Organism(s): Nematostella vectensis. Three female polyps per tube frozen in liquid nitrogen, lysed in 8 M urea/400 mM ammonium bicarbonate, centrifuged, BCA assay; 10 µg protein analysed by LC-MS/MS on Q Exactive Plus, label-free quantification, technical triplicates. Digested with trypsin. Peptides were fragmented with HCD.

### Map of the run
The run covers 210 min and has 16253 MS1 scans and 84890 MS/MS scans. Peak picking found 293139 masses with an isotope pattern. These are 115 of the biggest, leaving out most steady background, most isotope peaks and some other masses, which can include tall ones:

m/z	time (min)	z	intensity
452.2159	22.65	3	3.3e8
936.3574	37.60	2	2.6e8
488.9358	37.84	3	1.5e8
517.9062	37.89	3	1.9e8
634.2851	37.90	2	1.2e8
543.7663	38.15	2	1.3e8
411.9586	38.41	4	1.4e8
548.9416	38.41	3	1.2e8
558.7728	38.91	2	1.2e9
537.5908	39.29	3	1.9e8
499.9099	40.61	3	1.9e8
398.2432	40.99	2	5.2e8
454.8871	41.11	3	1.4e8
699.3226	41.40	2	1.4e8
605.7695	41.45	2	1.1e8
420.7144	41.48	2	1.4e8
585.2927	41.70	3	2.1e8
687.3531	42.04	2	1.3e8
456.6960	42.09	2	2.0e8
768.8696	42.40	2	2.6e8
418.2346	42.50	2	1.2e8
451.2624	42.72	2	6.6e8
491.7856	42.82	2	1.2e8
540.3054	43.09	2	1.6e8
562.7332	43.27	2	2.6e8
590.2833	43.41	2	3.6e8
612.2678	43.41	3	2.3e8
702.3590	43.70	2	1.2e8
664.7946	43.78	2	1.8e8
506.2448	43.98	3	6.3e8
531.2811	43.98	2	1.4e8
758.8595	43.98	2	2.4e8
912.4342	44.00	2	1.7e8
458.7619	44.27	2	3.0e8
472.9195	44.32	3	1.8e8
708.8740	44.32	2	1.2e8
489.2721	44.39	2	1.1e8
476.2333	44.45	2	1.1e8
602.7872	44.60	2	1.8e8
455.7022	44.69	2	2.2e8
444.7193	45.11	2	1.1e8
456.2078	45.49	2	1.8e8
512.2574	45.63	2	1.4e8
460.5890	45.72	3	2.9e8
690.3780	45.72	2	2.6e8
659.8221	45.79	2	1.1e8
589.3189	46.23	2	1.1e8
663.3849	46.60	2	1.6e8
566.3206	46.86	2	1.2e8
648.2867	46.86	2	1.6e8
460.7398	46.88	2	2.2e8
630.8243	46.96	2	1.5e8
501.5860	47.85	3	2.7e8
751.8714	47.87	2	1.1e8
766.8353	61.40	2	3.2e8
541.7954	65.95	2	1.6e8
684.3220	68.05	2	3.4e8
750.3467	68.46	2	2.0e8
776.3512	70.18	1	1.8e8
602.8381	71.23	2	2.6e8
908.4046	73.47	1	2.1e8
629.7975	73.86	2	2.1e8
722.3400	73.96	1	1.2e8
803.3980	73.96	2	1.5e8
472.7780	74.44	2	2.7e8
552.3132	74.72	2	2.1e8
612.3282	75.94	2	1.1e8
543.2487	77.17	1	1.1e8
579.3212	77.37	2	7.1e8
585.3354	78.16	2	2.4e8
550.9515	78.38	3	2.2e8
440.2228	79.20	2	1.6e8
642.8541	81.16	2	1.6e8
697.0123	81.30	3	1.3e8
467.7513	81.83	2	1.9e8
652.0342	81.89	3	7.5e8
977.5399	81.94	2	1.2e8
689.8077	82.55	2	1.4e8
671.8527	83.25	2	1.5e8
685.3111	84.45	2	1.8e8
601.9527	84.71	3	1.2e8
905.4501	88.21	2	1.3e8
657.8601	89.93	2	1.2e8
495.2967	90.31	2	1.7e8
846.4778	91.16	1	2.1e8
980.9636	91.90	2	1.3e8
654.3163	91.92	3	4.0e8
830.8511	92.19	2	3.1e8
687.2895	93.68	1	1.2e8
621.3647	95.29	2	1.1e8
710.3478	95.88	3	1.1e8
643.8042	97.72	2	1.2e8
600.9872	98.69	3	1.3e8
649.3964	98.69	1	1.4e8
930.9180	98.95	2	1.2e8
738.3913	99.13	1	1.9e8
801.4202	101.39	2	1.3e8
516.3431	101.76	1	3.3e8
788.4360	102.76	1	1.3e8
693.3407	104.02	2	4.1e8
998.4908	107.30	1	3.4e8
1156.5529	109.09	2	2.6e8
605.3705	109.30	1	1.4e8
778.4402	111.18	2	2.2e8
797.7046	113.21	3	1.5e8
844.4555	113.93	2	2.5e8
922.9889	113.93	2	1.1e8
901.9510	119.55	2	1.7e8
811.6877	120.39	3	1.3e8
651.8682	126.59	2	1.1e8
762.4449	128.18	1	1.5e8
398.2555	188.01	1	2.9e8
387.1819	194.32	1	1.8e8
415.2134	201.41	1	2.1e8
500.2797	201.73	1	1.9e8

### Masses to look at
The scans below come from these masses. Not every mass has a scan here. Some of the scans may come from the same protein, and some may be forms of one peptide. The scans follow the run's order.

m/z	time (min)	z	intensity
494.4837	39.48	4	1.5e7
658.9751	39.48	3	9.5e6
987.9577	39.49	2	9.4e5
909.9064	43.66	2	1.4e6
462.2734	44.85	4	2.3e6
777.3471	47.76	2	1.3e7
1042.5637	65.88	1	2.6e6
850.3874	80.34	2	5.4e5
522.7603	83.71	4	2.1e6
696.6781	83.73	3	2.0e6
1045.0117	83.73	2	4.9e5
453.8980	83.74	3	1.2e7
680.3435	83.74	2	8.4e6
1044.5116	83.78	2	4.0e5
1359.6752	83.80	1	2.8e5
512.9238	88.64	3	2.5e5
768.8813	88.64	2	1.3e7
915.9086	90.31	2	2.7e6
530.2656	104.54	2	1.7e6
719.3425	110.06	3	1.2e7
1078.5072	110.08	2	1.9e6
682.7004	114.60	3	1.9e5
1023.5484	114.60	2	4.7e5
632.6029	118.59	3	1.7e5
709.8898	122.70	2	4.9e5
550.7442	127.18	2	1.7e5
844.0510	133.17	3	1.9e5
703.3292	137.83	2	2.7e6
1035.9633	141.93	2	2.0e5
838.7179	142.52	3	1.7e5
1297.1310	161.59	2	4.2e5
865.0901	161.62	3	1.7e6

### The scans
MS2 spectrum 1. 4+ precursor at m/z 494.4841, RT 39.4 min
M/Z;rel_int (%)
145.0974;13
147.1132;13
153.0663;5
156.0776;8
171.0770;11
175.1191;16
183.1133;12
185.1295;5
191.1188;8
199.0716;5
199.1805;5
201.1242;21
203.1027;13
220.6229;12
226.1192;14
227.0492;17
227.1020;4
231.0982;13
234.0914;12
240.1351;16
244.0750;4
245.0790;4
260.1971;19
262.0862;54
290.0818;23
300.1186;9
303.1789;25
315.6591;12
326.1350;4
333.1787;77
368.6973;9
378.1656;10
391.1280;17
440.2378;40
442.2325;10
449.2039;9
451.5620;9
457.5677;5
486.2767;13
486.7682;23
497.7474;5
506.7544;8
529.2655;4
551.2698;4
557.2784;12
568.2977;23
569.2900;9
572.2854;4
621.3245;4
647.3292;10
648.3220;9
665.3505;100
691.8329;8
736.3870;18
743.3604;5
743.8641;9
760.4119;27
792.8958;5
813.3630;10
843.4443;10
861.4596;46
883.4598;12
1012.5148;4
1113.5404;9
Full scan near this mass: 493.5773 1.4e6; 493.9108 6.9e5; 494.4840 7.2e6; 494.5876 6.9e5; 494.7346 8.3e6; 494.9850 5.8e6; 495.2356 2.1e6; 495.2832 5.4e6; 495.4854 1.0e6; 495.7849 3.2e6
Interpreted peaks: y1 at 175.1191; TE-CO internal at 203.1027; y3(2+) at 220.6229; PQ internal at 226.1192; TE internal at 231.0982; a2 at 234.0914; b2-H2O at 244.0750; DE internal at 245.0790; b2 at 262.0862; C[+57.0215]E internal at 290.0818; y2 at 303.1789; y5(2+) at 333.1787; y6(2+) at 368.6973; TEF internal at 378.1656; b3 at 391.1280; y3 at 440.2378; y7(2+) at 442.2325; TEFA internal at 449.2039; y11(3+) at 457.5677; y8-H2O(2+) at 497.7474; y8(2+) at 506.7544; y4-NH3 at 551.2698; y9(2+) at 557.2784; y4 at 568.2977; y10(2+) at 621.3245; y5-NH3 at 648.3220; y5 at 665.3505; y6 at 736.3870; y12(2+) at 743.3604; y12(2+) 13C at 743.8641; y13(2+) at 792.8958; y7 at 883.4598; y9 at 1113.5404
Sequence: TC[+57.0215]EVDEKTEFAPQHQR 0.99
From: Uncharacterized protein (NEMVEDRAFT_v1g243450, A7S7W7)
Likely co-fragmented peptide: KTIEEELK/2 at m/z 495.28, with y1 at 147.1132; y2 at 260.1971; y5 at 647.3292; y6 at 760.4119; b7 at 843.4443; y7 at 861.4596

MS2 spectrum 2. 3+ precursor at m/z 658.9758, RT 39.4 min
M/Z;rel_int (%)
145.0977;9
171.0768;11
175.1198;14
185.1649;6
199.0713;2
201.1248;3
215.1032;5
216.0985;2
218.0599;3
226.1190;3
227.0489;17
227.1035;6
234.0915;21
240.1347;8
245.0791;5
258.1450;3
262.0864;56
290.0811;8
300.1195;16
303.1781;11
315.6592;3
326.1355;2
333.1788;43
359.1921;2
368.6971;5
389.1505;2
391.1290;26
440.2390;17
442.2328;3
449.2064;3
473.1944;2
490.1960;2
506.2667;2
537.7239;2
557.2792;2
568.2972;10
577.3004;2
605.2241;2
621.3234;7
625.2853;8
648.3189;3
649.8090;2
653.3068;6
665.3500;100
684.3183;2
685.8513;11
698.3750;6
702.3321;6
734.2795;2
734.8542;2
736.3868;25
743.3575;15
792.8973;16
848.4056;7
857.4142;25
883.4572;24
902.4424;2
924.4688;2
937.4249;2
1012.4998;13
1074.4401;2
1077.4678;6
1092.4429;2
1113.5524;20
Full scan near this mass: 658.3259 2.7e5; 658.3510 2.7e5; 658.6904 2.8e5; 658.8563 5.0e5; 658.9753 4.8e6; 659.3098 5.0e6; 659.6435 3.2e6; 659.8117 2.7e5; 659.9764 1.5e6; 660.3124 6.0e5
The same neutral mass as scan 1, at another charge and at about the same time. Recurring here: scan 1's y6(2+), y7, y7(2+), y9, y9(2+), y10(2+), y12(2+) and y13(2+).
Interpreted peaks: y1 at 175.1198; VD internal at 215.1032; PQ internal at 226.1190; a2 at 234.0915; EK-H2O internal at 240.1347; DE internal at 245.0791; EK internal at 258.1450; b2 at 262.0864; C[+57.0215]E internal at 290.0811; y2 at 303.1781; y5(2+) at 333.1788; EKT internal at 359.1921; y6(2+) at 368.6971; C[+57.0215]EV internal at 389.1505; b3 at 391.1290; y3 at 440.2390; y7(2+) at 442.2328; TEFA internal at 449.2064; b4 at 490.1960; b9-H2O(2+) at 537.7239; y9(2+) at 557.2792; y4 at 568.2972; b5 at 605.2241; y10(2+) at 621.3234; y5-NH3 at 648.3189; parent-NH3(3+) at 653.3068; y5 at 665.3500; y11(2+) at 685.8513; b6 at 734.2795; y12-NH3(2+) at 734.8542; y6 at 736.3868; y12(2+) at 743.3575; y13(2+) at 792.8973; y14-H2O(2+) at 848.4056; y14(2+) at 857.4142; y7 at 883.4572; y15(2+) at 937.4249; y8 at 1012.4998; b9-H2O at 1074.4401; b9 at 1092.4429; y9 at 1113.5524
Sequence: TC[+57.0215]EVDEKTEFAPQHQR 0.99
From: Uncharacterized protein (NEMVEDRAFT_v1g243450, A7S7W7)

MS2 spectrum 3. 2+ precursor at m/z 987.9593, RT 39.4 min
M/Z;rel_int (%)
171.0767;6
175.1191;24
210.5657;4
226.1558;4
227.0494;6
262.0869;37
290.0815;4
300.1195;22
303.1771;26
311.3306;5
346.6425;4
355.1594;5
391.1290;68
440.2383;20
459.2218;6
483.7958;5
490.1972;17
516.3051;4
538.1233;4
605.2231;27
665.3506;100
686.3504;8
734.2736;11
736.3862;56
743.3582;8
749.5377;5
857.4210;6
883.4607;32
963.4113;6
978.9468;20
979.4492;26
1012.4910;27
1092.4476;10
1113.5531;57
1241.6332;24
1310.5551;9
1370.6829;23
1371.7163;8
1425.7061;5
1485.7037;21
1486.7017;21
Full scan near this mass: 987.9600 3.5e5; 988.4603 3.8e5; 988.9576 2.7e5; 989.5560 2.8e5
Same neutral mass as scan 2, in a different charge state and at about the same time. The peaks in common include scan 2's y3, y5, y6, y7, y8, y9, y12(2+) and y14(2+).
Interpreted peaks: y1 at 175.1191; b2 at 262.0869; C[+57.0215]E internal at 290.0815; y2 at 303.1771; b3 at 391.1290; y3 at 440.2383; b4 at 490.1972; b5 at 605.2231; y5 at 665.3506; b6 at 734.2736; y6 at 736.3862; y12(2+) at 743.3582; y14(2+) at 857.4210; y7 at 883.4607; b8 at 963.4113; parent-H2O(2+) at 978.9468; parent-NH3(2+) at 979.4492; y8 at 1012.4910; b9 at 1092.4476; y9 at 1113.5531; y10 at 1241.6332; b11 at 1310.5551; y11 at 1370.6829; y12 at 1485.7037; y12 13C at 1486.7017
Sequence: TC[+57.0215]EVDEKTEFAPQHQR 0.99
From: Uncharacterized protein (NEMVEDRAFT_v1g243450, A7S7W7)

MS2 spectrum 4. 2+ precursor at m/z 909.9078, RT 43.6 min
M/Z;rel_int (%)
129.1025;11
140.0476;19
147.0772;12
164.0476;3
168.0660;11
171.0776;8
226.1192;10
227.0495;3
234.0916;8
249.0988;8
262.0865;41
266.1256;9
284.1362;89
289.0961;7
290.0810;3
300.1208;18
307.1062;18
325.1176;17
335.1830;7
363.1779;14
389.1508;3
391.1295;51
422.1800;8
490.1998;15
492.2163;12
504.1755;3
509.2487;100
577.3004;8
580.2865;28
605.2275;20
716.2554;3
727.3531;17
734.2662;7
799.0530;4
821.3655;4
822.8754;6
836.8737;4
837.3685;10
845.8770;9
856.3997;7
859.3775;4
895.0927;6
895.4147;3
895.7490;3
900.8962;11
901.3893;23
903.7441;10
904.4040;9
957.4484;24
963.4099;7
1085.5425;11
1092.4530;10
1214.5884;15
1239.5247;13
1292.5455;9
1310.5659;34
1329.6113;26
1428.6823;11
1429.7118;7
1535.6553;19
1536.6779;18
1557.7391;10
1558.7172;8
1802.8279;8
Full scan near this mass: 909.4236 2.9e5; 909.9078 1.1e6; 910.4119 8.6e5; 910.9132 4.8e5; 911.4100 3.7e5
Against scan 3, the neutral mass is about 156.10 Da lighter. The peaks in common include that scan's b2, b3, b4, b5, b6, b8, b9 and b11. Moved by the same mass: scan 3's y2 to 147.0772 (y1 here), y3 to 284.1362 (y2 here), y5 to 509.2487 (y4 here), y6 to 580.2865 (y5 here), y7 to 727.3531 (y6 here).
Interpreted peaks: y1 at 147.0772; PQ internal at 226.1192; a2 at 234.0916; b2 at 262.0865; y2-H2O at 266.1256; y2 at 284.1362; C[+57.0215]E internal at 290.0810; PQH internal at 363.1779; C[+57.0215]EV internal at 389.1508; b3 at 391.1295; b4 at 490.1998; y4-NH3 at 492.2163; C[+57.0215]EVD internal at 504.1755; y4 at 509.2487; y5 at 580.2865; b5 at 605.2275; b6-H2O at 716.2554; y6 at 727.3531; b6 at 734.2662; b14(2+) at 836.8737; y7 at 856.3997; y14(2+) at 859.3775; parent-H2O(2+) at 900.8962; parent-NH3(2+) at 901.3893; y8 at 957.4484; b8 at 963.4099; y9 at 1085.5425; b9 at 1092.4530; y10 at 1214.5884; b10 at 1239.5247; b11-H2O at 1292.5455; b11 at 1310.5659; y11 at 1329.6113; y12 at 1428.6823; y13 at 1557.7391
Sequence: TC[+57.0215]EVDEKTEFAPQHQ 0.99
From: Uncharacterized protein (NEMVEDRAFT_v1g243450, A7S7W7)

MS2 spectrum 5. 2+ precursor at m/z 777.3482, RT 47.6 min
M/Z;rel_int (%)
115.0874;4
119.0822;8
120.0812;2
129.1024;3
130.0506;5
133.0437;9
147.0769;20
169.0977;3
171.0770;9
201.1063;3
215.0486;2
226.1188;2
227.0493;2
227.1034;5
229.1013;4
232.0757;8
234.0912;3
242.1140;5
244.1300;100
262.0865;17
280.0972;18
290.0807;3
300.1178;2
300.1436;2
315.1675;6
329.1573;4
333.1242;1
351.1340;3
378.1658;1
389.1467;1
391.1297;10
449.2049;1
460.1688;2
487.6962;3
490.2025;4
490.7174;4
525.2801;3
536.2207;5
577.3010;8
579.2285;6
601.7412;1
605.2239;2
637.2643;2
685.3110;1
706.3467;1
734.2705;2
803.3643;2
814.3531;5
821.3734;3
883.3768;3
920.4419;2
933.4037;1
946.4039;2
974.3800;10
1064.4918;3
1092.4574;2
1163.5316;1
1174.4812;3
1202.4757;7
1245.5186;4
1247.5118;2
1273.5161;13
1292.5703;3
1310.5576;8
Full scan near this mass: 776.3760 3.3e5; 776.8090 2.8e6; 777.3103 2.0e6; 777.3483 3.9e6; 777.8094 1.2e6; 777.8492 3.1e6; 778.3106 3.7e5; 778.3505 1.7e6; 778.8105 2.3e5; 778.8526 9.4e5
Compared with scan 4, the neutral mass is about 265.12 Da lighter. The peaks in common include that scan's b2, b3, b4, b5, b6, b9, b11 and y1. Shifted by that mass: scan 4's y4 to 244.1300 (y2 here), y5 to 315.1675 (y3 here), y11 to 1064.4918 (y9 here).
Interpreted peaks: F immonium at 120.0812; y1-NH3 at 130.0506; C(cam) immonium at 133.0437; y1 at 147.0769; AP internal at 169.0977; y2-H2O at 226.1188; y2-NH3 at 227.1034; a2 at 234.0912; y2 at 244.1300; b2 at 262.0865; C[+57.0215]E internal at 290.0807; y3 at 315.1675; TEF internal at 378.1658; b3 at 391.1297; TEFA internal at 449.2049; b4 at 490.2025; b5 at 605.2239; b6 at 734.2705; y9 at 1064.4918; b9 at 1092.4574; b11 at 1310.5576
Sequence: TC[+57.0215]EVDEKTEFAPQ 0.99
From: Uncharacterized protein (NEMVEDRAFT_v1g243450, A7S7W7)

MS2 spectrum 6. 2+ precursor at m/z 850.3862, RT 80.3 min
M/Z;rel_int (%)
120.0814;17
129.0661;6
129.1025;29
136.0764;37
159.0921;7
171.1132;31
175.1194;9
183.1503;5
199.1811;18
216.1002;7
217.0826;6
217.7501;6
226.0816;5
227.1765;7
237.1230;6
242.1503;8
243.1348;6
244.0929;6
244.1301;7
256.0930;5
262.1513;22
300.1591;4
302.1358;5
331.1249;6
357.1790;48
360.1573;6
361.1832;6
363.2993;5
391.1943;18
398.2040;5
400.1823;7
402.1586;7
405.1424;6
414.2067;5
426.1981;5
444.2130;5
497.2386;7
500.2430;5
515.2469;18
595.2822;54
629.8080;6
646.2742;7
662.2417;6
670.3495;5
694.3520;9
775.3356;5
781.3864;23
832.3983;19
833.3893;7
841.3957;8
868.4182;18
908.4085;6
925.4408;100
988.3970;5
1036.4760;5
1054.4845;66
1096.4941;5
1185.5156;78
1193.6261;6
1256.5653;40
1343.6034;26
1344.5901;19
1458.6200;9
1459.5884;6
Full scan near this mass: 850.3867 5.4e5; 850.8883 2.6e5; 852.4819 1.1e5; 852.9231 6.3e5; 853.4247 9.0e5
Interpreted peaks: F immonium at 120.0814; GA internal at 129.0661; b2 at 171.1132; y1 at 175.1194; ES internal at 217.0826; b3 at 242.1503; GAD internal at 244.0929; SVG internal at 244.1301; y2 at 262.1513; GADS internal at 331.1249; b4 at 357.1790; y3 at 391.1943; DSAM internal at 405.1424; b5-H2O at 426.1981; b5 at 444.2130; b6-H2O at 497.2386; b6 at 515.2469; y5 at 595.2822; y6 at 694.3520; b8 at 775.3356; y7 at 781.3864; y8 at 868.4182; y9-NH3 at 908.4085; y9 at 925.4408; b11-H2O at 988.3970; y10-H2O at 1036.4760; y10 at 1054.4845; y11 at 1185.5156; y12 at 1256.5653; y13 at 1343.6034; y14 at 1458.6200
Sequence: LGADSAMEGSSVGFESR 0.99
From: Uncharacterized protein (NEMVEDRAFT_v1g243450, A7S7W7)

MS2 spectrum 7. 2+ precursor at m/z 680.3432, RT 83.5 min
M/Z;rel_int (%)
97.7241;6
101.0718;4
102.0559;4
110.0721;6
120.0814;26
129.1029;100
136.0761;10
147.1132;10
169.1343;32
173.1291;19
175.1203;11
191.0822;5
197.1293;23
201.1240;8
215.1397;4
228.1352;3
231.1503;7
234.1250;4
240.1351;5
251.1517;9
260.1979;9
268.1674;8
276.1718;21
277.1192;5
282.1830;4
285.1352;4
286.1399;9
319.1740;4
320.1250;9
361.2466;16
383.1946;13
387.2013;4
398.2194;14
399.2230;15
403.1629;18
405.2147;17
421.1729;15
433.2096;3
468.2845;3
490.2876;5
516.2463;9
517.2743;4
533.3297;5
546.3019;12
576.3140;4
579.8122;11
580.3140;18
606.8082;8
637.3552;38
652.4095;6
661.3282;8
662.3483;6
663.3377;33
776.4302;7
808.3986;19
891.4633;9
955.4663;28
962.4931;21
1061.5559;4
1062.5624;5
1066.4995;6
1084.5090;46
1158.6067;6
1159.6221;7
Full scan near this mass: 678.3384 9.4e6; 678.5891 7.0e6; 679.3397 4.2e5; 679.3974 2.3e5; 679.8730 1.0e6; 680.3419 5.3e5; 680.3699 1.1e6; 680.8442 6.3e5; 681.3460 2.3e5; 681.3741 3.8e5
Interpreted peaks: E immonium at 102.0559; F immonium at 120.0814; y1 at 175.1203; b2 at 276.1718; y3 at 319.1740; b3-H2O at 387.2013; b3 at 405.2147; y5 at 546.3019; y10(2+) at 606.8082; y6 at 661.3282; y7 at 808.3986; y8 at 955.4663; y9-H2O at 1066.4995; y9 at 1084.5090
Sequence: FKEFFDNLSGR 0.99
From: Uncharacterized protein (NEMVEDRAFT_v1g243450, A7S7W7)

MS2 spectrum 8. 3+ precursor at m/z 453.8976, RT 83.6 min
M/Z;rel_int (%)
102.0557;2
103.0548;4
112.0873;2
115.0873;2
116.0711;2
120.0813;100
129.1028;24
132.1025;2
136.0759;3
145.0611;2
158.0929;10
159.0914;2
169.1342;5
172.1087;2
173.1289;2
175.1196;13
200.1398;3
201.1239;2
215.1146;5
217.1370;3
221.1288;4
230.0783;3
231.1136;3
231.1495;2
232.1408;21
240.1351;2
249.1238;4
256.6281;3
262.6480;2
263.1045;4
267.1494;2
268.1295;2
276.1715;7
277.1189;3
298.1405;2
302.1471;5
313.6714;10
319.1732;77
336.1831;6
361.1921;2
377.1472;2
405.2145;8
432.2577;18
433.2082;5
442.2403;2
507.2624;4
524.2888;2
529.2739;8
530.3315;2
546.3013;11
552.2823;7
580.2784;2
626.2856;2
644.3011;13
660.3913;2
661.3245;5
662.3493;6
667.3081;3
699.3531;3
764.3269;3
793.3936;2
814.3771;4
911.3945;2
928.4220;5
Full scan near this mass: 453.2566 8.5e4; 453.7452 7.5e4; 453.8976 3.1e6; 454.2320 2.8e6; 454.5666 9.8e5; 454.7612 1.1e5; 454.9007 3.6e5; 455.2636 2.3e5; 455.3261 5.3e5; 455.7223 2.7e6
Same neutral mass as scan 7, in a different charge state and at about the same time. Shared peaks include scan 7's b2, b3, y1, y3, y5 and y6.
Interpreted peaks: E immonium at 102.0557; R-NH3 immonium at 112.0873; F immonium at 120.0813; SG internal at 145.0611; y1-NH3 at 158.0929; LS-CO internal at 173.1289; y1 at 175.1196; LS internal at 201.1239; y2-NH3 at 215.1146; DN internal at 230.0783; y2 at 232.1408; EF-CO internal at 249.1238; FD internal at 263.1045; b4-NH3(2+) at 268.1295; b2 at 276.1715; EF internal at 277.1189; y3-NH3 at 302.1471; y3 at 319.1732; FDN internal at 377.1472; b3 at 405.2145; y4 at 432.2577; a4 at 524.2888; y5-NH3 at 529.2739; y5 at 546.3013; b4 at 552.2823; y6-NH3 at 644.3011; y6 at 661.3245; b5 at 699.3531; b6 at 814.3771; b7-NH3 at 911.3945; b7 at 928.4220
Sequence: FKEFFDNLSGR 0.95
From: Uncharacterized protein (NEMVEDRAFT_v1g243450, A7S7W7)

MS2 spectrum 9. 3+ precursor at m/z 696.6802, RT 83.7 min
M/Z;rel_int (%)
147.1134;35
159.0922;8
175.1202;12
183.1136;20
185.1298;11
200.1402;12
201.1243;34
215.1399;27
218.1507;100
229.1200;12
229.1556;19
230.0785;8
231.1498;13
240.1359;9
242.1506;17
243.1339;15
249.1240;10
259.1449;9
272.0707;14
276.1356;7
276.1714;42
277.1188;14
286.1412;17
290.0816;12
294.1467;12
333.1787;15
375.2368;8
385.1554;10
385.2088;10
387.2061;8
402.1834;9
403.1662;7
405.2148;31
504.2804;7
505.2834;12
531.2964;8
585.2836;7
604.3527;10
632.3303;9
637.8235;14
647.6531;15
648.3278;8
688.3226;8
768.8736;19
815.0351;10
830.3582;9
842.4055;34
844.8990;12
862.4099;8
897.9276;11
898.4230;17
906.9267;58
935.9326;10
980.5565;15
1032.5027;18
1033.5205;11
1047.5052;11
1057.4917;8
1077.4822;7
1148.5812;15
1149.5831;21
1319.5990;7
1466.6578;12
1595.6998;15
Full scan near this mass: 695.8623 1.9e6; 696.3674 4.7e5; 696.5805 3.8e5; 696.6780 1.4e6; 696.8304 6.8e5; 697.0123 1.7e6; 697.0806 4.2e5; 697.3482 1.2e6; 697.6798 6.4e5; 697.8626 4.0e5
Compared with scan 7, the neutral mass is about 728.35 Da heavier. The peaks in common include that scan's b2 and b3. Shifted by that mass: that scan's y3 to 1047.5052 (y10 here).
Interpreted peaks: y1 at 147.1134; y2-H2O at 200.1402; y2-NH3 at 201.1243; EI-CO internal at 215.1399; y2 at 218.1507; ID internal at 229.1200; DN internal at 230.0785; EI internal at 243.1339; EF-CO internal at 249.1240; b2-NH3 at 259.1449; b2 at 276.1714; EF internal at 277.1188; y3 at 333.1787; b3-H2O at 387.2061; b3 at 405.2148; y6 at 632.3303; y12(2+) at 637.8235; y17(3+) at 647.6531; y14(2+) at 768.8736; y15(2+) at 842.4055; y16-H2O(2+) at 897.9276; y16-H2O(2+) 13C at 898.4230; y16(2+) at 906.9267; b16(2+) at 935.9326; y10 at 1047.5052
Sequence: FKEFFDNLSGRDGEIDAK 0.99
From: Uncharacterized protein (NEMVEDRAFT_v1g243450, A7S7W7)

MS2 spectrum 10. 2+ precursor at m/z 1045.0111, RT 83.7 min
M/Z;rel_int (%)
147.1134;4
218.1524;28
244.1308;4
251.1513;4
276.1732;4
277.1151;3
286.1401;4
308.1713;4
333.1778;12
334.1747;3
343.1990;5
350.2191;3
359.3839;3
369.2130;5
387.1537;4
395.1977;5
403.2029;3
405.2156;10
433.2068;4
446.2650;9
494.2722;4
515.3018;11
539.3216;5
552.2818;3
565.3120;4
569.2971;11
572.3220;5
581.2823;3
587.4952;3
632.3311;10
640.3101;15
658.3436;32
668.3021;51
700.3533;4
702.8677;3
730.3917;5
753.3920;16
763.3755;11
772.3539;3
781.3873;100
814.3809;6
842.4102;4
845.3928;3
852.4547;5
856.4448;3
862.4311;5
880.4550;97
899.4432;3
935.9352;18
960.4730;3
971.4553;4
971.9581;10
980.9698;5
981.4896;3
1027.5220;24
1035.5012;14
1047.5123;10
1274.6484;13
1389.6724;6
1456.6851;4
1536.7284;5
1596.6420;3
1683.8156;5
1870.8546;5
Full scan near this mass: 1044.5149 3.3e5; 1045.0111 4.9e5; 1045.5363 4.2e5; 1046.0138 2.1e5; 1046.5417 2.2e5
Interpreted peaks: y1 at 147.1134; y2 at 218.1524; b2 at 276.1732; y3 at 333.1778; b3 at 405.2156; y4 at 446.2650; b4 at 552.2818; y6 at 632.3311; b6 at 814.3809; y15(2+) at 842.4102; b16(2+) at 935.9352; y9 at 960.4730; b17(2+) at 971.4553; b17(2+) 13C at 971.9581; parent-H2O(2+) at 1035.5012; y10 at 1047.5123; y12 at 1274.6484; y13 at 1389.6724; b12 at 1456.6851; y14 at 1536.7284; y15 at 1683.8156; b16 at 1870.8546
Sequence: FKEFFDNLSGRDGEIDAK as its M+1 isotope 0.99
From: Uncharacterized protein (NEMVEDRAFT_v1g243450, A7S7W7)

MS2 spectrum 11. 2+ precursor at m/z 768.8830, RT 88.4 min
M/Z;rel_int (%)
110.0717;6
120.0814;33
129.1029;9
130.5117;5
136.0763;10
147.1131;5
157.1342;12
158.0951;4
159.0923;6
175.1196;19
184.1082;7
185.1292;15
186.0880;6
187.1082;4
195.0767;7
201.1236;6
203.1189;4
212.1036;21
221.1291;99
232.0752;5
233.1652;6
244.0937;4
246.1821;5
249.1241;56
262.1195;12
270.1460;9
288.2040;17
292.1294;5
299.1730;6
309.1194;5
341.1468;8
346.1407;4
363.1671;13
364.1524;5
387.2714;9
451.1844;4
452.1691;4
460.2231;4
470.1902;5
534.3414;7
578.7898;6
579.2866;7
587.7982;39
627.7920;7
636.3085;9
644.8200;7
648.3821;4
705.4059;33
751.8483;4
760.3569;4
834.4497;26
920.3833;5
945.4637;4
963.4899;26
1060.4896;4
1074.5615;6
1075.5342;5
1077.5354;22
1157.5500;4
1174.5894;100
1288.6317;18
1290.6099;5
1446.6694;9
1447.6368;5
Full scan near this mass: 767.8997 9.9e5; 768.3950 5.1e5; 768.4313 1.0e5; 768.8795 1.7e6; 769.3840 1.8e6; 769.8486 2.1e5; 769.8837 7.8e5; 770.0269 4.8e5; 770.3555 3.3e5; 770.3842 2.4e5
Interpreted peaks: F immonium at 120.0814; y1-NH3 at 158.0951; y1 at 175.1196; NP-CO internal at 184.1082; NP internal at 212.1036; a2 at 221.1291; NE internal at 244.0937; b2 at 249.1241; FN internal at 262.1195; y2 at 288.2040; PNE internal at 341.1468; b3-NH3 at 346.1407; b3 at 363.1671; y3 at 387.2714; b4 at 460.2231; PNEE internal at 470.1902; y4 at 534.3414; y10-H2O(2+) at 578.7898; y10-NH3(2+) at 579.2866; y10(2+) at 587.7982; y11-NH3(2+) at 636.3085; y11(2+) at 644.8200; y5 at 648.3821; y6 at 705.4059; y7 at 834.4497; y8 at 963.4899; y9 at 1077.5354; y10 at 1174.5894; y11 at 1288.6317
Sequence: TFNPNEEGNFVLR 0.99
From: Uncharacterized protein (NEMVEDRAFT_v1g243450, A7S7W7)

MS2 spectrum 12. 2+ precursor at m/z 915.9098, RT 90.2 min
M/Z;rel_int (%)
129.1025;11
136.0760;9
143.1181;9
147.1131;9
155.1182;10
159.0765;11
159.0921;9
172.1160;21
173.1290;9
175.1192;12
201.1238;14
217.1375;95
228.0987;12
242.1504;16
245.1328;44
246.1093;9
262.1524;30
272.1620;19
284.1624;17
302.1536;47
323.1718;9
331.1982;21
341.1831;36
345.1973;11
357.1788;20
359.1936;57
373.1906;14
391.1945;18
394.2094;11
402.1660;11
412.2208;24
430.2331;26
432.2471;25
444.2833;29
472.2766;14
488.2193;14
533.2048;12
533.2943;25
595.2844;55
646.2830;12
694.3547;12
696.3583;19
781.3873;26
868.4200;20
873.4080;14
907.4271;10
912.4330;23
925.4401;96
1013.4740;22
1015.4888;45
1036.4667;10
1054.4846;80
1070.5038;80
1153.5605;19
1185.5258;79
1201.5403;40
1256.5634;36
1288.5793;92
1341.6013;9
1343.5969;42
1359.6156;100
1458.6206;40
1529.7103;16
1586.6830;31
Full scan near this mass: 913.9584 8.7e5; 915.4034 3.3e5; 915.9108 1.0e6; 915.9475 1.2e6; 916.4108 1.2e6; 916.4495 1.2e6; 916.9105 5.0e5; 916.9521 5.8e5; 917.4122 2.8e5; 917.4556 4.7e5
Against scan 6, the neutral mass is about 131.05 Da heavier. The peaks in common include scan 6's y7, y8, y9, y10, y11, y12, y13 and y14. Shifted by that mass: that scan's b2 to 302.1536 (b3 here), b3 to 373.1906 (b4 here), b4 to 488.2193 (b5 here), b6 to 646.2830 (b7 here).
Interpreted peaks: SA internal at 159.0765; y1 at 175.1192; a2 at 217.1375; LGA internal at 242.1504; b2 at 245.1328; y2 at 262.1524; b3 at 302.1536; a4 at 345.1973; LGAD internal at 357.1788; b4 at 373.1906; y3 at 391.1945; b5 at 488.2193; y5 at 595.2844; b7 at 646.2830; y6 at 694.3547; y7 at 781.3873; y8 at 868.4200; y9-H2O at 907.4271; y9 at 925.4401; y10-H2O at 1036.4667; y10 at 1054.4846; y11 at 1185.5258; y12 at 1256.5634; y13 at 1343.5969; y14 at 1458.6206; y16 at 1586.6830
Sequence: MLGADSAMEGSSVGFESR 0.99
From: Uncharacterized protein (NEMVEDRAFT_v1g243450, A7S7W7)

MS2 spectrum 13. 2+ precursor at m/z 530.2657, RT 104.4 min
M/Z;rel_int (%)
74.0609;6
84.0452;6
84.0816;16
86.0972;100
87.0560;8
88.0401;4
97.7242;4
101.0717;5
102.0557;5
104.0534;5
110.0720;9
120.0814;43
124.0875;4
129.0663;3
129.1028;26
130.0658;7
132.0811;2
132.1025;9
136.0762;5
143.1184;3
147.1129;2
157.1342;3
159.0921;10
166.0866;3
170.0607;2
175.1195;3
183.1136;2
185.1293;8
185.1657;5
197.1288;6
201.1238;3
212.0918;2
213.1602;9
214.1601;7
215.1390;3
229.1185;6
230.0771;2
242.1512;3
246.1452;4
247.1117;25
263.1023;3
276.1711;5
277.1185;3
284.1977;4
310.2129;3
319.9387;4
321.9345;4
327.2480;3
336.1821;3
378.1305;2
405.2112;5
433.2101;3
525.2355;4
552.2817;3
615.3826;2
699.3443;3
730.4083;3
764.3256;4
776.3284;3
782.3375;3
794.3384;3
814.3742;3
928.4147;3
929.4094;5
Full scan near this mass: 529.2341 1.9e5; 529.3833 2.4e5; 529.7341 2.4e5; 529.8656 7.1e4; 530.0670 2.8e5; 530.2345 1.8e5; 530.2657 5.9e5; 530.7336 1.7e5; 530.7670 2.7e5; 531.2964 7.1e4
Compared with scan 8, the neutral mass is about 300.15 Da lighter. Shared peaks include that scan's b2, b3, b4, b5, b6 and b7. Shifted by that mass: that scan's y4 to 132.1025 (y1 here), y5 to 246.1452 (y2 here).
Interpreted peaks: E-H2O immonium at 84.0452; K-NH3 immonium at 84.0816; L/I immonium at 86.0972; N immonium at 87.0560; D immonium at 88.0401; E immonium at 102.0557; F immonium at 120.0814; y1 at 132.1025; y2-NH3 at 229.1185; y2 at 246.1452; b2 at 276.1711; b3 at 405.2112; b4 at 552.2817; b5 at 699.3443; b6 at 814.3742; b7 at 928.4147
Sequence: FKEFFDNL 0.80; alternatively other 0.20
From: Uncharacterized protein (NEMVEDRAFT_v1g243450, A7S7W7), if the peptide is right

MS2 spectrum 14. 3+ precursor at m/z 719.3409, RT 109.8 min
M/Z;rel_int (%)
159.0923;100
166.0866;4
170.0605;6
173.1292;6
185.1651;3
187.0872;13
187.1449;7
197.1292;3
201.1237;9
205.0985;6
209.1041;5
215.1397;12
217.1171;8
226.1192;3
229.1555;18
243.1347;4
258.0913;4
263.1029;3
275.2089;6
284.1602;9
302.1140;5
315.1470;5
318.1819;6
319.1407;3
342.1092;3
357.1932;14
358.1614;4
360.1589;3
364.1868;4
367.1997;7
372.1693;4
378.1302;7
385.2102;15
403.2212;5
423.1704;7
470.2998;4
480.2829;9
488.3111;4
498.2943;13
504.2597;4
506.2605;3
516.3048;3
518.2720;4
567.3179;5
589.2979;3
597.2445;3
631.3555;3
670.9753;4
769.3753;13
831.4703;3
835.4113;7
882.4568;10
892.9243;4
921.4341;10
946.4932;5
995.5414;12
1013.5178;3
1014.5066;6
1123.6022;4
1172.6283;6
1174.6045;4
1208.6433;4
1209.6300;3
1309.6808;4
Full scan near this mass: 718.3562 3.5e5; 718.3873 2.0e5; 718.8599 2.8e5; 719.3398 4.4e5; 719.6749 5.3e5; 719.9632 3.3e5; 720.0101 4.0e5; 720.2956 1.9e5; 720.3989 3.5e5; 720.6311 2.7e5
Interpreted peaks: W immonium at 159.0923; y2 at 275.2089; y4(2+) at 284.1602; b3 at 315.1470; b4 at 372.1693; y4 at 567.3179; y6 at 769.3753; y14(2+) at 835.4113; y7 at 882.4568; y15(2+) at 892.9243; y16(2+) at 921.4341; y8 at 995.5414; y9 at 1123.6022; y10 at 1309.6808
Sequence: GAWGDGSSEWQLLSDYEKK 0.99
From: Uncharacterized protein (NEMVEDRAFT_v1g243450, A7S7W7)

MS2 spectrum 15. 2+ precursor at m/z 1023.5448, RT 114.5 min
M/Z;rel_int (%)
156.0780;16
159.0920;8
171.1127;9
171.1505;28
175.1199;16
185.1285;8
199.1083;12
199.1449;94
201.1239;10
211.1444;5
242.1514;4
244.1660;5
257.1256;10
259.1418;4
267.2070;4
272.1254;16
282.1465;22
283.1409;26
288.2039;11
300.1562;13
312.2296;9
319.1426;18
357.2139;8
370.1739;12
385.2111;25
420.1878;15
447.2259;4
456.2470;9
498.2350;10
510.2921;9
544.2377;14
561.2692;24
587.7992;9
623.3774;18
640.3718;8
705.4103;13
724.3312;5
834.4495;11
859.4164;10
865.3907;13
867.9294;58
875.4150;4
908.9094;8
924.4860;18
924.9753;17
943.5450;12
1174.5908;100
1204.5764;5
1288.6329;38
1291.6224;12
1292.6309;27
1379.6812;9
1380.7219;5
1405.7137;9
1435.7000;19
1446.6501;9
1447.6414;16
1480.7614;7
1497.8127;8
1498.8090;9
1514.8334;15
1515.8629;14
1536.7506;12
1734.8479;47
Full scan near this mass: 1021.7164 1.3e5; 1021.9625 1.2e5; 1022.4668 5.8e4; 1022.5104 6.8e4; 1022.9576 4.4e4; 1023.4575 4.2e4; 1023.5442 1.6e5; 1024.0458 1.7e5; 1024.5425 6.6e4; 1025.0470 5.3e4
Compared with scan 11, the neutral mass is about 509.32 Da heavier. The peaks in common include that scan's y1, y2, y6, y7, y10, y10(2+) and y11.
Interpreted peaks: PT-CO internal at 171.1127; a2 at 171.1505; y1 at 175.1199; PT internal at 199.1083; b2 at 199.1449; IP internal at 211.1444; PTT-H2O internal at 282.1465; y2 at 288.2039; PTT internal at 300.1562; b3 at 312.2296; GNF internal at 319.1426; PTTF internal at 447.2259; PTTFN internal at 561.2692; y10(2+) at 587.7992; y6 at 705.4103; y7 at 834.4495; y15-NH3(2+) at 859.4164; y15(2+) at 867.9294; y10 at 1174.5908; y11 at 1288.6329; y12 at 1435.7000; y13 at 1536.7506; y15 at 1734.8479
Sequence: VVIPTTFNPNEEGNFVLR 0.99
From: Uncharacterized protein (NEMVEDRAFT_v1g243450, A7S7W7)

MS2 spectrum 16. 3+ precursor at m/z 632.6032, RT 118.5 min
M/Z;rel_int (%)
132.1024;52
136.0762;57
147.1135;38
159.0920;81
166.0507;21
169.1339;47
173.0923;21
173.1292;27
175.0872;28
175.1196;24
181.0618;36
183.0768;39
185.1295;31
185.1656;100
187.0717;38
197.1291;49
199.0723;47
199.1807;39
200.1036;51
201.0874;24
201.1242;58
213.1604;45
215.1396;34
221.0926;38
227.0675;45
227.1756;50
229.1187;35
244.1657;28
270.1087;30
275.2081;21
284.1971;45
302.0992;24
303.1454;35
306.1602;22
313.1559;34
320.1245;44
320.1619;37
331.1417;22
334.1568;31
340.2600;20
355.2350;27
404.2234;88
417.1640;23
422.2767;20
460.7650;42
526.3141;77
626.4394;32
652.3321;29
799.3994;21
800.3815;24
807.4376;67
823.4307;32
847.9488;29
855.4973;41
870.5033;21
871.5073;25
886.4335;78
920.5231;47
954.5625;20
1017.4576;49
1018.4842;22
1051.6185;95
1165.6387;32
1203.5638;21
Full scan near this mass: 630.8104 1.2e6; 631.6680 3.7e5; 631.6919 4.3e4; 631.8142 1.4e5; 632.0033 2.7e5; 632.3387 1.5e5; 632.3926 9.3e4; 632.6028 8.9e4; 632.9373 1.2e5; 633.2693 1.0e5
Interpreted peaks: y1 at 147.1135; W immonium at 159.0920; b2-H2O at 227.0675; y2 at 275.2081; y3 at 422.2767; y5 at 652.3321; y6 at 799.3994; y7 at 886.4335; y9 at 1203.5638
Sequence: EDDGEFWMSFDDFKK 0.98
From: Uncharacterized protein (NEMVEDRAFT_v1g243450, A7S7W7)

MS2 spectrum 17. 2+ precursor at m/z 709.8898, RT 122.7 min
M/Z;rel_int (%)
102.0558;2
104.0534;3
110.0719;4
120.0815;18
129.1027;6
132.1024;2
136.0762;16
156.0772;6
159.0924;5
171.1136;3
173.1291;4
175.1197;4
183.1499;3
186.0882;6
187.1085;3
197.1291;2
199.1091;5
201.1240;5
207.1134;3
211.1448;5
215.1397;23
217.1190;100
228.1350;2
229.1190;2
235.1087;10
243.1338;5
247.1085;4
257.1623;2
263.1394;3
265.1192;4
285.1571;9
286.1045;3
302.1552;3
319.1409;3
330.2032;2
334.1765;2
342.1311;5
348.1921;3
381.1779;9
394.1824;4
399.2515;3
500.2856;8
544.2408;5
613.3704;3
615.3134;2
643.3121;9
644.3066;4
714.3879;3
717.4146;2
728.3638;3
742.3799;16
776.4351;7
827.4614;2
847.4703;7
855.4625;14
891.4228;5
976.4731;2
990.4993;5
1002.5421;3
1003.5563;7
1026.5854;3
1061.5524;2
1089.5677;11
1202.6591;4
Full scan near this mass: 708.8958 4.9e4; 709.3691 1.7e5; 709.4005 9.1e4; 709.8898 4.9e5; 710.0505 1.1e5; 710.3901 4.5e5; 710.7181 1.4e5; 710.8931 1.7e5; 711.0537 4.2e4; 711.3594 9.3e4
Interpreted peaks: y1-H2O at 102.0558; Y immonium at 136.0762; y2-H2O at 199.1091; a2 at 207.1134; y2 at 217.1190; b2 at 235.1087; y3 at 330.2032; b3 at 348.1921; PPGE internal at 381.1779; PPGEY internal at 544.2408; PPGEYV internal at 643.3121; b7 at 728.3638; b8 at 891.4228; b9 at 990.4993; b10 at 1089.5677; b11 at 1202.6591
Sequence: YALPPGEYVVIPT 0.99
From: Uncharacterized protein (NEMVEDRAFT_v1g243450, A7S7W7)

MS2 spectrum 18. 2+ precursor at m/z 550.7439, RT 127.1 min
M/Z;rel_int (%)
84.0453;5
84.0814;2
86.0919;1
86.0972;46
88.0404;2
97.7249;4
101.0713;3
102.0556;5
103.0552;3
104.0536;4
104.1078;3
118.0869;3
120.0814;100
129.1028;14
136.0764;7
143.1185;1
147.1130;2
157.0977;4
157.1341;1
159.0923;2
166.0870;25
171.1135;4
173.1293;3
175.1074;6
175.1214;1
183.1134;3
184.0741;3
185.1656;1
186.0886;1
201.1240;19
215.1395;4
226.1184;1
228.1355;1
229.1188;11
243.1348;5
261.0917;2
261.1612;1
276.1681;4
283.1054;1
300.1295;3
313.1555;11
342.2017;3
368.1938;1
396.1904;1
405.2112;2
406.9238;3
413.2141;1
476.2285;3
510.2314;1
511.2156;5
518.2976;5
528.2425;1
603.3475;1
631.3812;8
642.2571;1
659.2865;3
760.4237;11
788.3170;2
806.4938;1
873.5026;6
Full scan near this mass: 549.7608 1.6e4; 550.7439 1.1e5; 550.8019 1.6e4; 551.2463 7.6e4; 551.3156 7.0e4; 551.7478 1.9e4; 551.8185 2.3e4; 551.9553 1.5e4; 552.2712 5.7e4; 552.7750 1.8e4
Interpreted peaks: E-H2O immonium at 84.0453; L/I immonium at 86.0972; D immonium at 88.0404; a1 at 101.0713; E immonium at 102.0556; M immonium at 104.0536; F immonium at 120.0814; y1 at 166.0870; b2 at 186.0886; LD-CO internal at 201.1240; NL internal at 228.1355; LD internal at 229.1188; ME internal at 261.0917; b3-NH3 at 283.1054; b3 at 300.1295; y2 at 313.1555; b4-NH3 at 396.1904; b4 at 413.2141; b5-H2O at 510.2314; b5-NH3 at 511.2156; b5 at 528.2425; b6-NH3 at 642.2571; b6 at 659.2865; b7 at 788.3170
Sequence: QGNLDMEFF 0.99
From: Uncharacterized protein (NEMVEDRAFT_v1g243450, A7S7W7)

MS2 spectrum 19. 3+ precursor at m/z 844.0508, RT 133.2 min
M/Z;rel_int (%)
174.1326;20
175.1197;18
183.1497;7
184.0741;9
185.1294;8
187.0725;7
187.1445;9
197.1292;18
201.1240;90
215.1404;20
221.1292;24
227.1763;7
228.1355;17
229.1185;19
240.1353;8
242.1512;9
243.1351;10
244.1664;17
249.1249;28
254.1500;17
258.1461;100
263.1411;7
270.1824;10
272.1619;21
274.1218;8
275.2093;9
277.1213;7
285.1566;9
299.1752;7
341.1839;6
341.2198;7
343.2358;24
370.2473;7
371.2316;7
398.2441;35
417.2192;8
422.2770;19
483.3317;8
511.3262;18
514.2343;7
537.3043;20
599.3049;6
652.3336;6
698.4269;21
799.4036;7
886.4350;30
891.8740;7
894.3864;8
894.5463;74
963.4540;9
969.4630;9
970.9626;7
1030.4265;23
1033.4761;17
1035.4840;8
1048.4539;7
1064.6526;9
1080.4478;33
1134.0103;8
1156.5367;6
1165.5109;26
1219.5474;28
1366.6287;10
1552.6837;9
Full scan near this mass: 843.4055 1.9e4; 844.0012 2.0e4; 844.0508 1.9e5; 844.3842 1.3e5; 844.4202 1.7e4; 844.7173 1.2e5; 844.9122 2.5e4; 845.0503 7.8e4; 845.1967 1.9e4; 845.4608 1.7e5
Relative to scan 16, this peptide measures about 634.34 Da heavier. The peaks in common include that scan's y2, y3, y5, y6 and y7.
Interpreted peaks: b2 at 201.1240; b3-H2O at 240.1353; GLT-H2O internal at 254.1500; b3 at 258.1461; GLT internal at 272.1619; y2 at 275.2093; a4 at 343.2358; b4 at 371.2316; y3 at 422.2770; y4 at 537.3043; y5 at 652.3336; y6 at 799.4036; y7 at 886.4350; y14(2+) at 891.8740; y8 at 1033.4761; y17-CH4SO(2+) at 1048.4539; y17(2+) at 1080.4478; y19(2+) at 1165.5109; y9 at 1219.5474; y10 at 1366.6287; y12 at 1552.6837
Sequence: SIGLTFEDDGEFWM[+15.9949]SFDDFKK 0.99
From: Uncharacterized protein (NEMVEDRAFT_v1g243450, A7S7W7)

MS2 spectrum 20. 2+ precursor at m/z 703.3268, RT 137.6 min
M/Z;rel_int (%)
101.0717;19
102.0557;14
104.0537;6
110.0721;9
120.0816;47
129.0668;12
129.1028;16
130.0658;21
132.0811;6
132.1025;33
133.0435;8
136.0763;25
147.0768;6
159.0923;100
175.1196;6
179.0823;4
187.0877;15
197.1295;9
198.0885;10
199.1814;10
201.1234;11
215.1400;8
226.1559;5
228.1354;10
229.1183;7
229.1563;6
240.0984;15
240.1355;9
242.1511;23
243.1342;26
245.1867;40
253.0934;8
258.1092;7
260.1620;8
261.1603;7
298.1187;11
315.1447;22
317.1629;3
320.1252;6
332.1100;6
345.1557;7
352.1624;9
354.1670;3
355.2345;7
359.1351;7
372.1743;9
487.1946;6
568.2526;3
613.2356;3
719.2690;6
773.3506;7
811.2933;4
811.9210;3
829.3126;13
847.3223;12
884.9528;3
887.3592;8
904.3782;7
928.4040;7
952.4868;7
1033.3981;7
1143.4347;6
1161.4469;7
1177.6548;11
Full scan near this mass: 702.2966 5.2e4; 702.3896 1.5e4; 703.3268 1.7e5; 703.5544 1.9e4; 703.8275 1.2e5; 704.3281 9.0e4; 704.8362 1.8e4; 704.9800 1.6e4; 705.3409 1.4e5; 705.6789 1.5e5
Interpreted peaks: a2 at 101.0717; E immonium at 102.0557; b2 at 129.0668; y1 at 132.1025; W immonium at 159.0923; y2 at 245.1867; b3 at 315.1447; y3-H2O at 355.2345; WGD internal at 359.1351; b5 at 487.1946; b7-H2O at 613.2356; b9-H2O at 829.3126; b9 at 847.3223; b10 at 1033.3981; b11-H2O at 1143.4347; b11 at 1161.4469
Sequence: GAWGDGSSEWQLL 0.99
From: Uncharacterized protein (NEMVEDRAFT_v1g243450, A7S7W7)

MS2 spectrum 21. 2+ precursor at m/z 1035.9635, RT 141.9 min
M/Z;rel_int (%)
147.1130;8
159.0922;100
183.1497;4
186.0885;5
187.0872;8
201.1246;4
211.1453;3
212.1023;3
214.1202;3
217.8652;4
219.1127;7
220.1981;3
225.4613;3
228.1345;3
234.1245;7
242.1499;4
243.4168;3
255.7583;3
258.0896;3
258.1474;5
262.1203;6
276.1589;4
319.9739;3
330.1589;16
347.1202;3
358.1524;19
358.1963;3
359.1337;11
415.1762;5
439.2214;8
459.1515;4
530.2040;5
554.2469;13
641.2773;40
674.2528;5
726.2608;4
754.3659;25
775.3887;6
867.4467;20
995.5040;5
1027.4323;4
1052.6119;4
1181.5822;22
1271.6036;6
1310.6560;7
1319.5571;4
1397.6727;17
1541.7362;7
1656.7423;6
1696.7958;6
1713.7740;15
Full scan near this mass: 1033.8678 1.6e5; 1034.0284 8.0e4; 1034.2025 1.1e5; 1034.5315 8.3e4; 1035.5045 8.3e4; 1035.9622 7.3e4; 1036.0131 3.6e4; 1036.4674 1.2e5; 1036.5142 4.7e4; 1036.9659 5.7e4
Interpreted peaks: y1 at 147.1130; W immonium at 159.0922; LS internal at 201.1246; QL internal at 242.1499; y2-H2O at 258.1474; y2 at 276.1589; a3 at 330.1589; DGSS internal at 347.1202; b3 at 358.1524; WGD internal at 359.1337; b4 at 415.1762; y3 at 439.2214; b5 at 530.2040; y4 at 554.2469; y5 at 641.2773; b7 at 674.2528; y6 at 754.3659; y7 at 867.4467; y8 at 995.5040; parent-NH3(2+) at 1027.4323; y9 at 1181.5822; y11 at 1397.6727; y13 at 1541.7362; y14 at 1656.7423; y15 at 1713.7740
Sequence: [+43.0058]-GAWGDGSSEWQLLSDYEK 0.85; alternatively other 0.15
From: Uncharacterized protein (NEMVEDRAFT_v1g243450, A7S7W7)

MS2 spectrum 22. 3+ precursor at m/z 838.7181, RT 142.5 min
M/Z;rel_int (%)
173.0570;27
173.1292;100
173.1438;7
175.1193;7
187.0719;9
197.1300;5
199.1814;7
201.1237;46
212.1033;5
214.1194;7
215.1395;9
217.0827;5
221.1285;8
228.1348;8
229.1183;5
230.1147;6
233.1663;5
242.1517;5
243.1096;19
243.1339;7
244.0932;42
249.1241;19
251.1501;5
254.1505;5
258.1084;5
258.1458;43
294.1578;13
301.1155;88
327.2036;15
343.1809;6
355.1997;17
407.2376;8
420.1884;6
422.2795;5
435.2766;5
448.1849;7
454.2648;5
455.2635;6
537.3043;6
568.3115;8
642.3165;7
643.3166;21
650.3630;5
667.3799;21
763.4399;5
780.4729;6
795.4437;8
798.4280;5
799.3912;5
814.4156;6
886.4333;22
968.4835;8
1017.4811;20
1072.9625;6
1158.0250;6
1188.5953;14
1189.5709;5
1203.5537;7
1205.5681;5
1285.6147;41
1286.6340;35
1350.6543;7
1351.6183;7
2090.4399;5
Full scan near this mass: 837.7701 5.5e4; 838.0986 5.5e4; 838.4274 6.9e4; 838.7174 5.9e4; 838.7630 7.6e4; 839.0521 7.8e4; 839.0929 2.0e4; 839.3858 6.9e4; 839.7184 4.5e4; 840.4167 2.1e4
Relative to scan 19, this peptide measures about 16.00 Da lighter. Recurring here: that scan's b2, b3, y3, y4 and y7. Shifted by that mass: scan 19's y8 to 1017.4811, y9 to 1203.5537.
Interpreted peaks: a2 at 173.1292; b2 at 201.1237; b3 at 258.1458; y3 at 422.2795; b5-H2O at 454.2648; y4 at 537.3043; y7 at 886.4333; y8 at 1017.4811; y9 at 1203.5537
Sequence: SIGLTFEDDGEFWMSFDDFKK 0.90
From: Uncharacterized protein (NEMVEDRAFT_v1g243450, A7S7W7)

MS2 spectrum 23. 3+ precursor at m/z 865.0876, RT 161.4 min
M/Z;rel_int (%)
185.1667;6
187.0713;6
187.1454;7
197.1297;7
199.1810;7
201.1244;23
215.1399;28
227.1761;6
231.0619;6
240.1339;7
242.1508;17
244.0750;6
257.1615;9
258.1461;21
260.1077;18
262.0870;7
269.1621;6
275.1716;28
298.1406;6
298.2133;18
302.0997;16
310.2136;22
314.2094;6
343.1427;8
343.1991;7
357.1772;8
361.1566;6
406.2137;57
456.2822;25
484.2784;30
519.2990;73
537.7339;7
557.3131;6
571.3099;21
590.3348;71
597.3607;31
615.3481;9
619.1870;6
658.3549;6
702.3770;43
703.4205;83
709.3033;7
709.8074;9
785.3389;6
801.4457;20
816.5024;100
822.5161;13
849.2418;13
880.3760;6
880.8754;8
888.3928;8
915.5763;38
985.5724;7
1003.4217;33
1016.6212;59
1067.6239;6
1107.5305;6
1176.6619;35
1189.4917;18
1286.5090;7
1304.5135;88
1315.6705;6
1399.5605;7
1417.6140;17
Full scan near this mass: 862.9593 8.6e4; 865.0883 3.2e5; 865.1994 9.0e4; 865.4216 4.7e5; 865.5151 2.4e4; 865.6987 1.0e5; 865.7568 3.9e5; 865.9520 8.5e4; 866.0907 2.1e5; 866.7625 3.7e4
Interpreted peaks: DA internal at 187.0713; a2 at 187.1454; b2-H2O at 197.1297; II-CO internal at 199.1810; TV internal at 201.1244; b2 at 215.1399; II internal at 227.1761; DD internal at 231.0619; LQ internal at 242.1508; C[+57.0215]T-H2O internal at 244.0750; y2-H2O at 257.1615; y2-NH3 at 258.1461; MQ internal at 260.1077; C[+57.0215]T internal at 262.0870; y2 at 275.1716; IIA internal at 298.2133; DDA internal at 302.0997; b3-H2O at 310.2136; TVI internal at 314.2094; C[+57.0215]TV-H2O internal at 343.1427; TLQ internal at 343.1991; LQD internal at 357.1772; C[+57.0215]TV internal at 361.1566; y3 at 406.2137; b4 at 456.2822; y4 at 519.2990; b5 at 571.3099; y5 at 590.3348; y6 at 703.4205; y7 at 816.5024; b8 at 888.3928; y8 at 915.5763; b9 at 1003.4217; y9 at 1016.6212; y10 at 1176.6619; b11 at 1189.4917; b12-H2O at 1286.5090; b12 at 1304.5135; b13 at 1417.6140
Sequence: ITLQDSDDDADDLC[+57.0215]TVIIALMQK 0.99
From: Uncharacterized protein (NEMVEDRAFT_v1g243450, A7S7W7)

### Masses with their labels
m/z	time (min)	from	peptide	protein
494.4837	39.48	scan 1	TC[+57.0215]EVDEKTEFAPQHQR	Uncharacterized protein (A7S7W7)
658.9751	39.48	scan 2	TC[+57.0215]EVDEKTEFAPQHQR	Uncharacterized protein (A7S7W7)
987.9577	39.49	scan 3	TC[+57.0215]EVDEKTEFAPQHQR	Uncharacterized protein (A7S7W7)
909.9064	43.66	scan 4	TC[+57.0215]EVDEKTEFAPQHQ	Uncharacterized protein (A7S7W7)
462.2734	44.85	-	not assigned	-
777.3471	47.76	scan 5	TC[+57.0215]EVDEKTEFAPQ	Uncharacterized protein (A7S7W7)
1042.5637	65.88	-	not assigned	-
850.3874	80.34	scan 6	LGADSAMEGSSVGFESR	Uncharacterized protein (A7S7W7)
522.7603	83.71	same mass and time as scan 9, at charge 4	FKEFFDNLSGRDGEIDAK	Uncharacterized protein (A7S7W7)
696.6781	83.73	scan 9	FKEFFDNLSGRDGEIDAK	Uncharacterized protein (A7S7W7)
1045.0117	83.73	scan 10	FKEFFDNLSGRDGEIDAK as its M+1 isotope	Uncharacterized protein (A7S7W7)
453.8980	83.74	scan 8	FKEFFDNLSGR	Uncharacterized protein (A7S7W7)
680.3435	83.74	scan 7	FKEFFDNLSGR	Uncharacterized protein (A7S7W7)
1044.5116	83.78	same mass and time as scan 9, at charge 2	FKEFFDNLSGRDGEIDAK	Uncharacterized protein (A7S7W7)
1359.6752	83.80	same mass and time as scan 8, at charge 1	FKEFFDNLSGR	Uncharacterized protein (A7S7W7)
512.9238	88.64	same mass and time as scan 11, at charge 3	TFNPNEEGNFVLR	Uncharacterized protein (A7S7W7)
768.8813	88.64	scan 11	TFNPNEEGNFVLR	Uncharacterized protein (A7S7W7)
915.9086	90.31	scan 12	MLGADSAMEGSSVGFESR	Uncharacterized protein (A7S7W7)
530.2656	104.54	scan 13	FKEFFDNL (uncertain)	Uncharacterized protein (A7S7W7), if the peptide is right
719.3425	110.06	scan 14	GAWGDGSSEWQLLSDYEKK	Uncharacterized protein (A7S7W7)
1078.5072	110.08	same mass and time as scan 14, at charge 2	GAWGDGSSEWQLLSDYEKK	Uncharacterized protein (A7S7W7)
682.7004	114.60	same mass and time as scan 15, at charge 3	VVIPTTFNPNEEGNFVLR	Uncharacterized protein (A7S7W7)
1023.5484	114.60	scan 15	VVIPTTFNPNEEGNFVLR	Uncharacterized protein (A7S7W7)
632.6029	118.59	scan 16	EDDGEFWMSFDDFKK	Uncharacterized protein (A7S7W7)
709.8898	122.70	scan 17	YALPPGEYVVIPT	Uncharacterized protein (A7S7W7)
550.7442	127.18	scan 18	QGNLDMEFF	Uncharacterized protein (A7S7W7)
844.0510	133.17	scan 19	SIGLTFEDDGEFWM[+15.9949]SFDDFKK	Uncharacterized protein (A7S7W7)
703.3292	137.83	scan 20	GAWGDGSSEWQLL	Uncharacterized protein (A7S7W7)
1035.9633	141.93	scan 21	[+43.0058]-GAWGDGSSEWQLLSDYEK	Uncharacterized protein (A7S7W7)
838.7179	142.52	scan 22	SIGLTFEDDGEFWMSFDDFKK	Uncharacterized protein (A7S7W7)
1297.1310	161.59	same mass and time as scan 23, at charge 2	ITLQDSDDDADDLC[+57.0215]TVIIALMQK	Uncharacterized protein (A7S7W7)
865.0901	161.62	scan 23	ITLQDSDDDADDLC[+57.0215]TVIIALMQK	Uncharacterized protein (A7S7W7)

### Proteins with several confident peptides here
- Scans 1, 2, 3, 4, 5, 6, 7, 8, 9, 10, 11, 12, 14, 15, 16, 17, 18, 19, 20, 21, 22 and 23: 17 peptides of Uncharacterized protein (NEMVEDRAFT_v1g243450, A7S7W7). These scans cover residues 272-311, 320-337, 367-389, 418-426, 448-473, 482-497 and 513-530 of its 678 residues. Scan 13 may belong here too.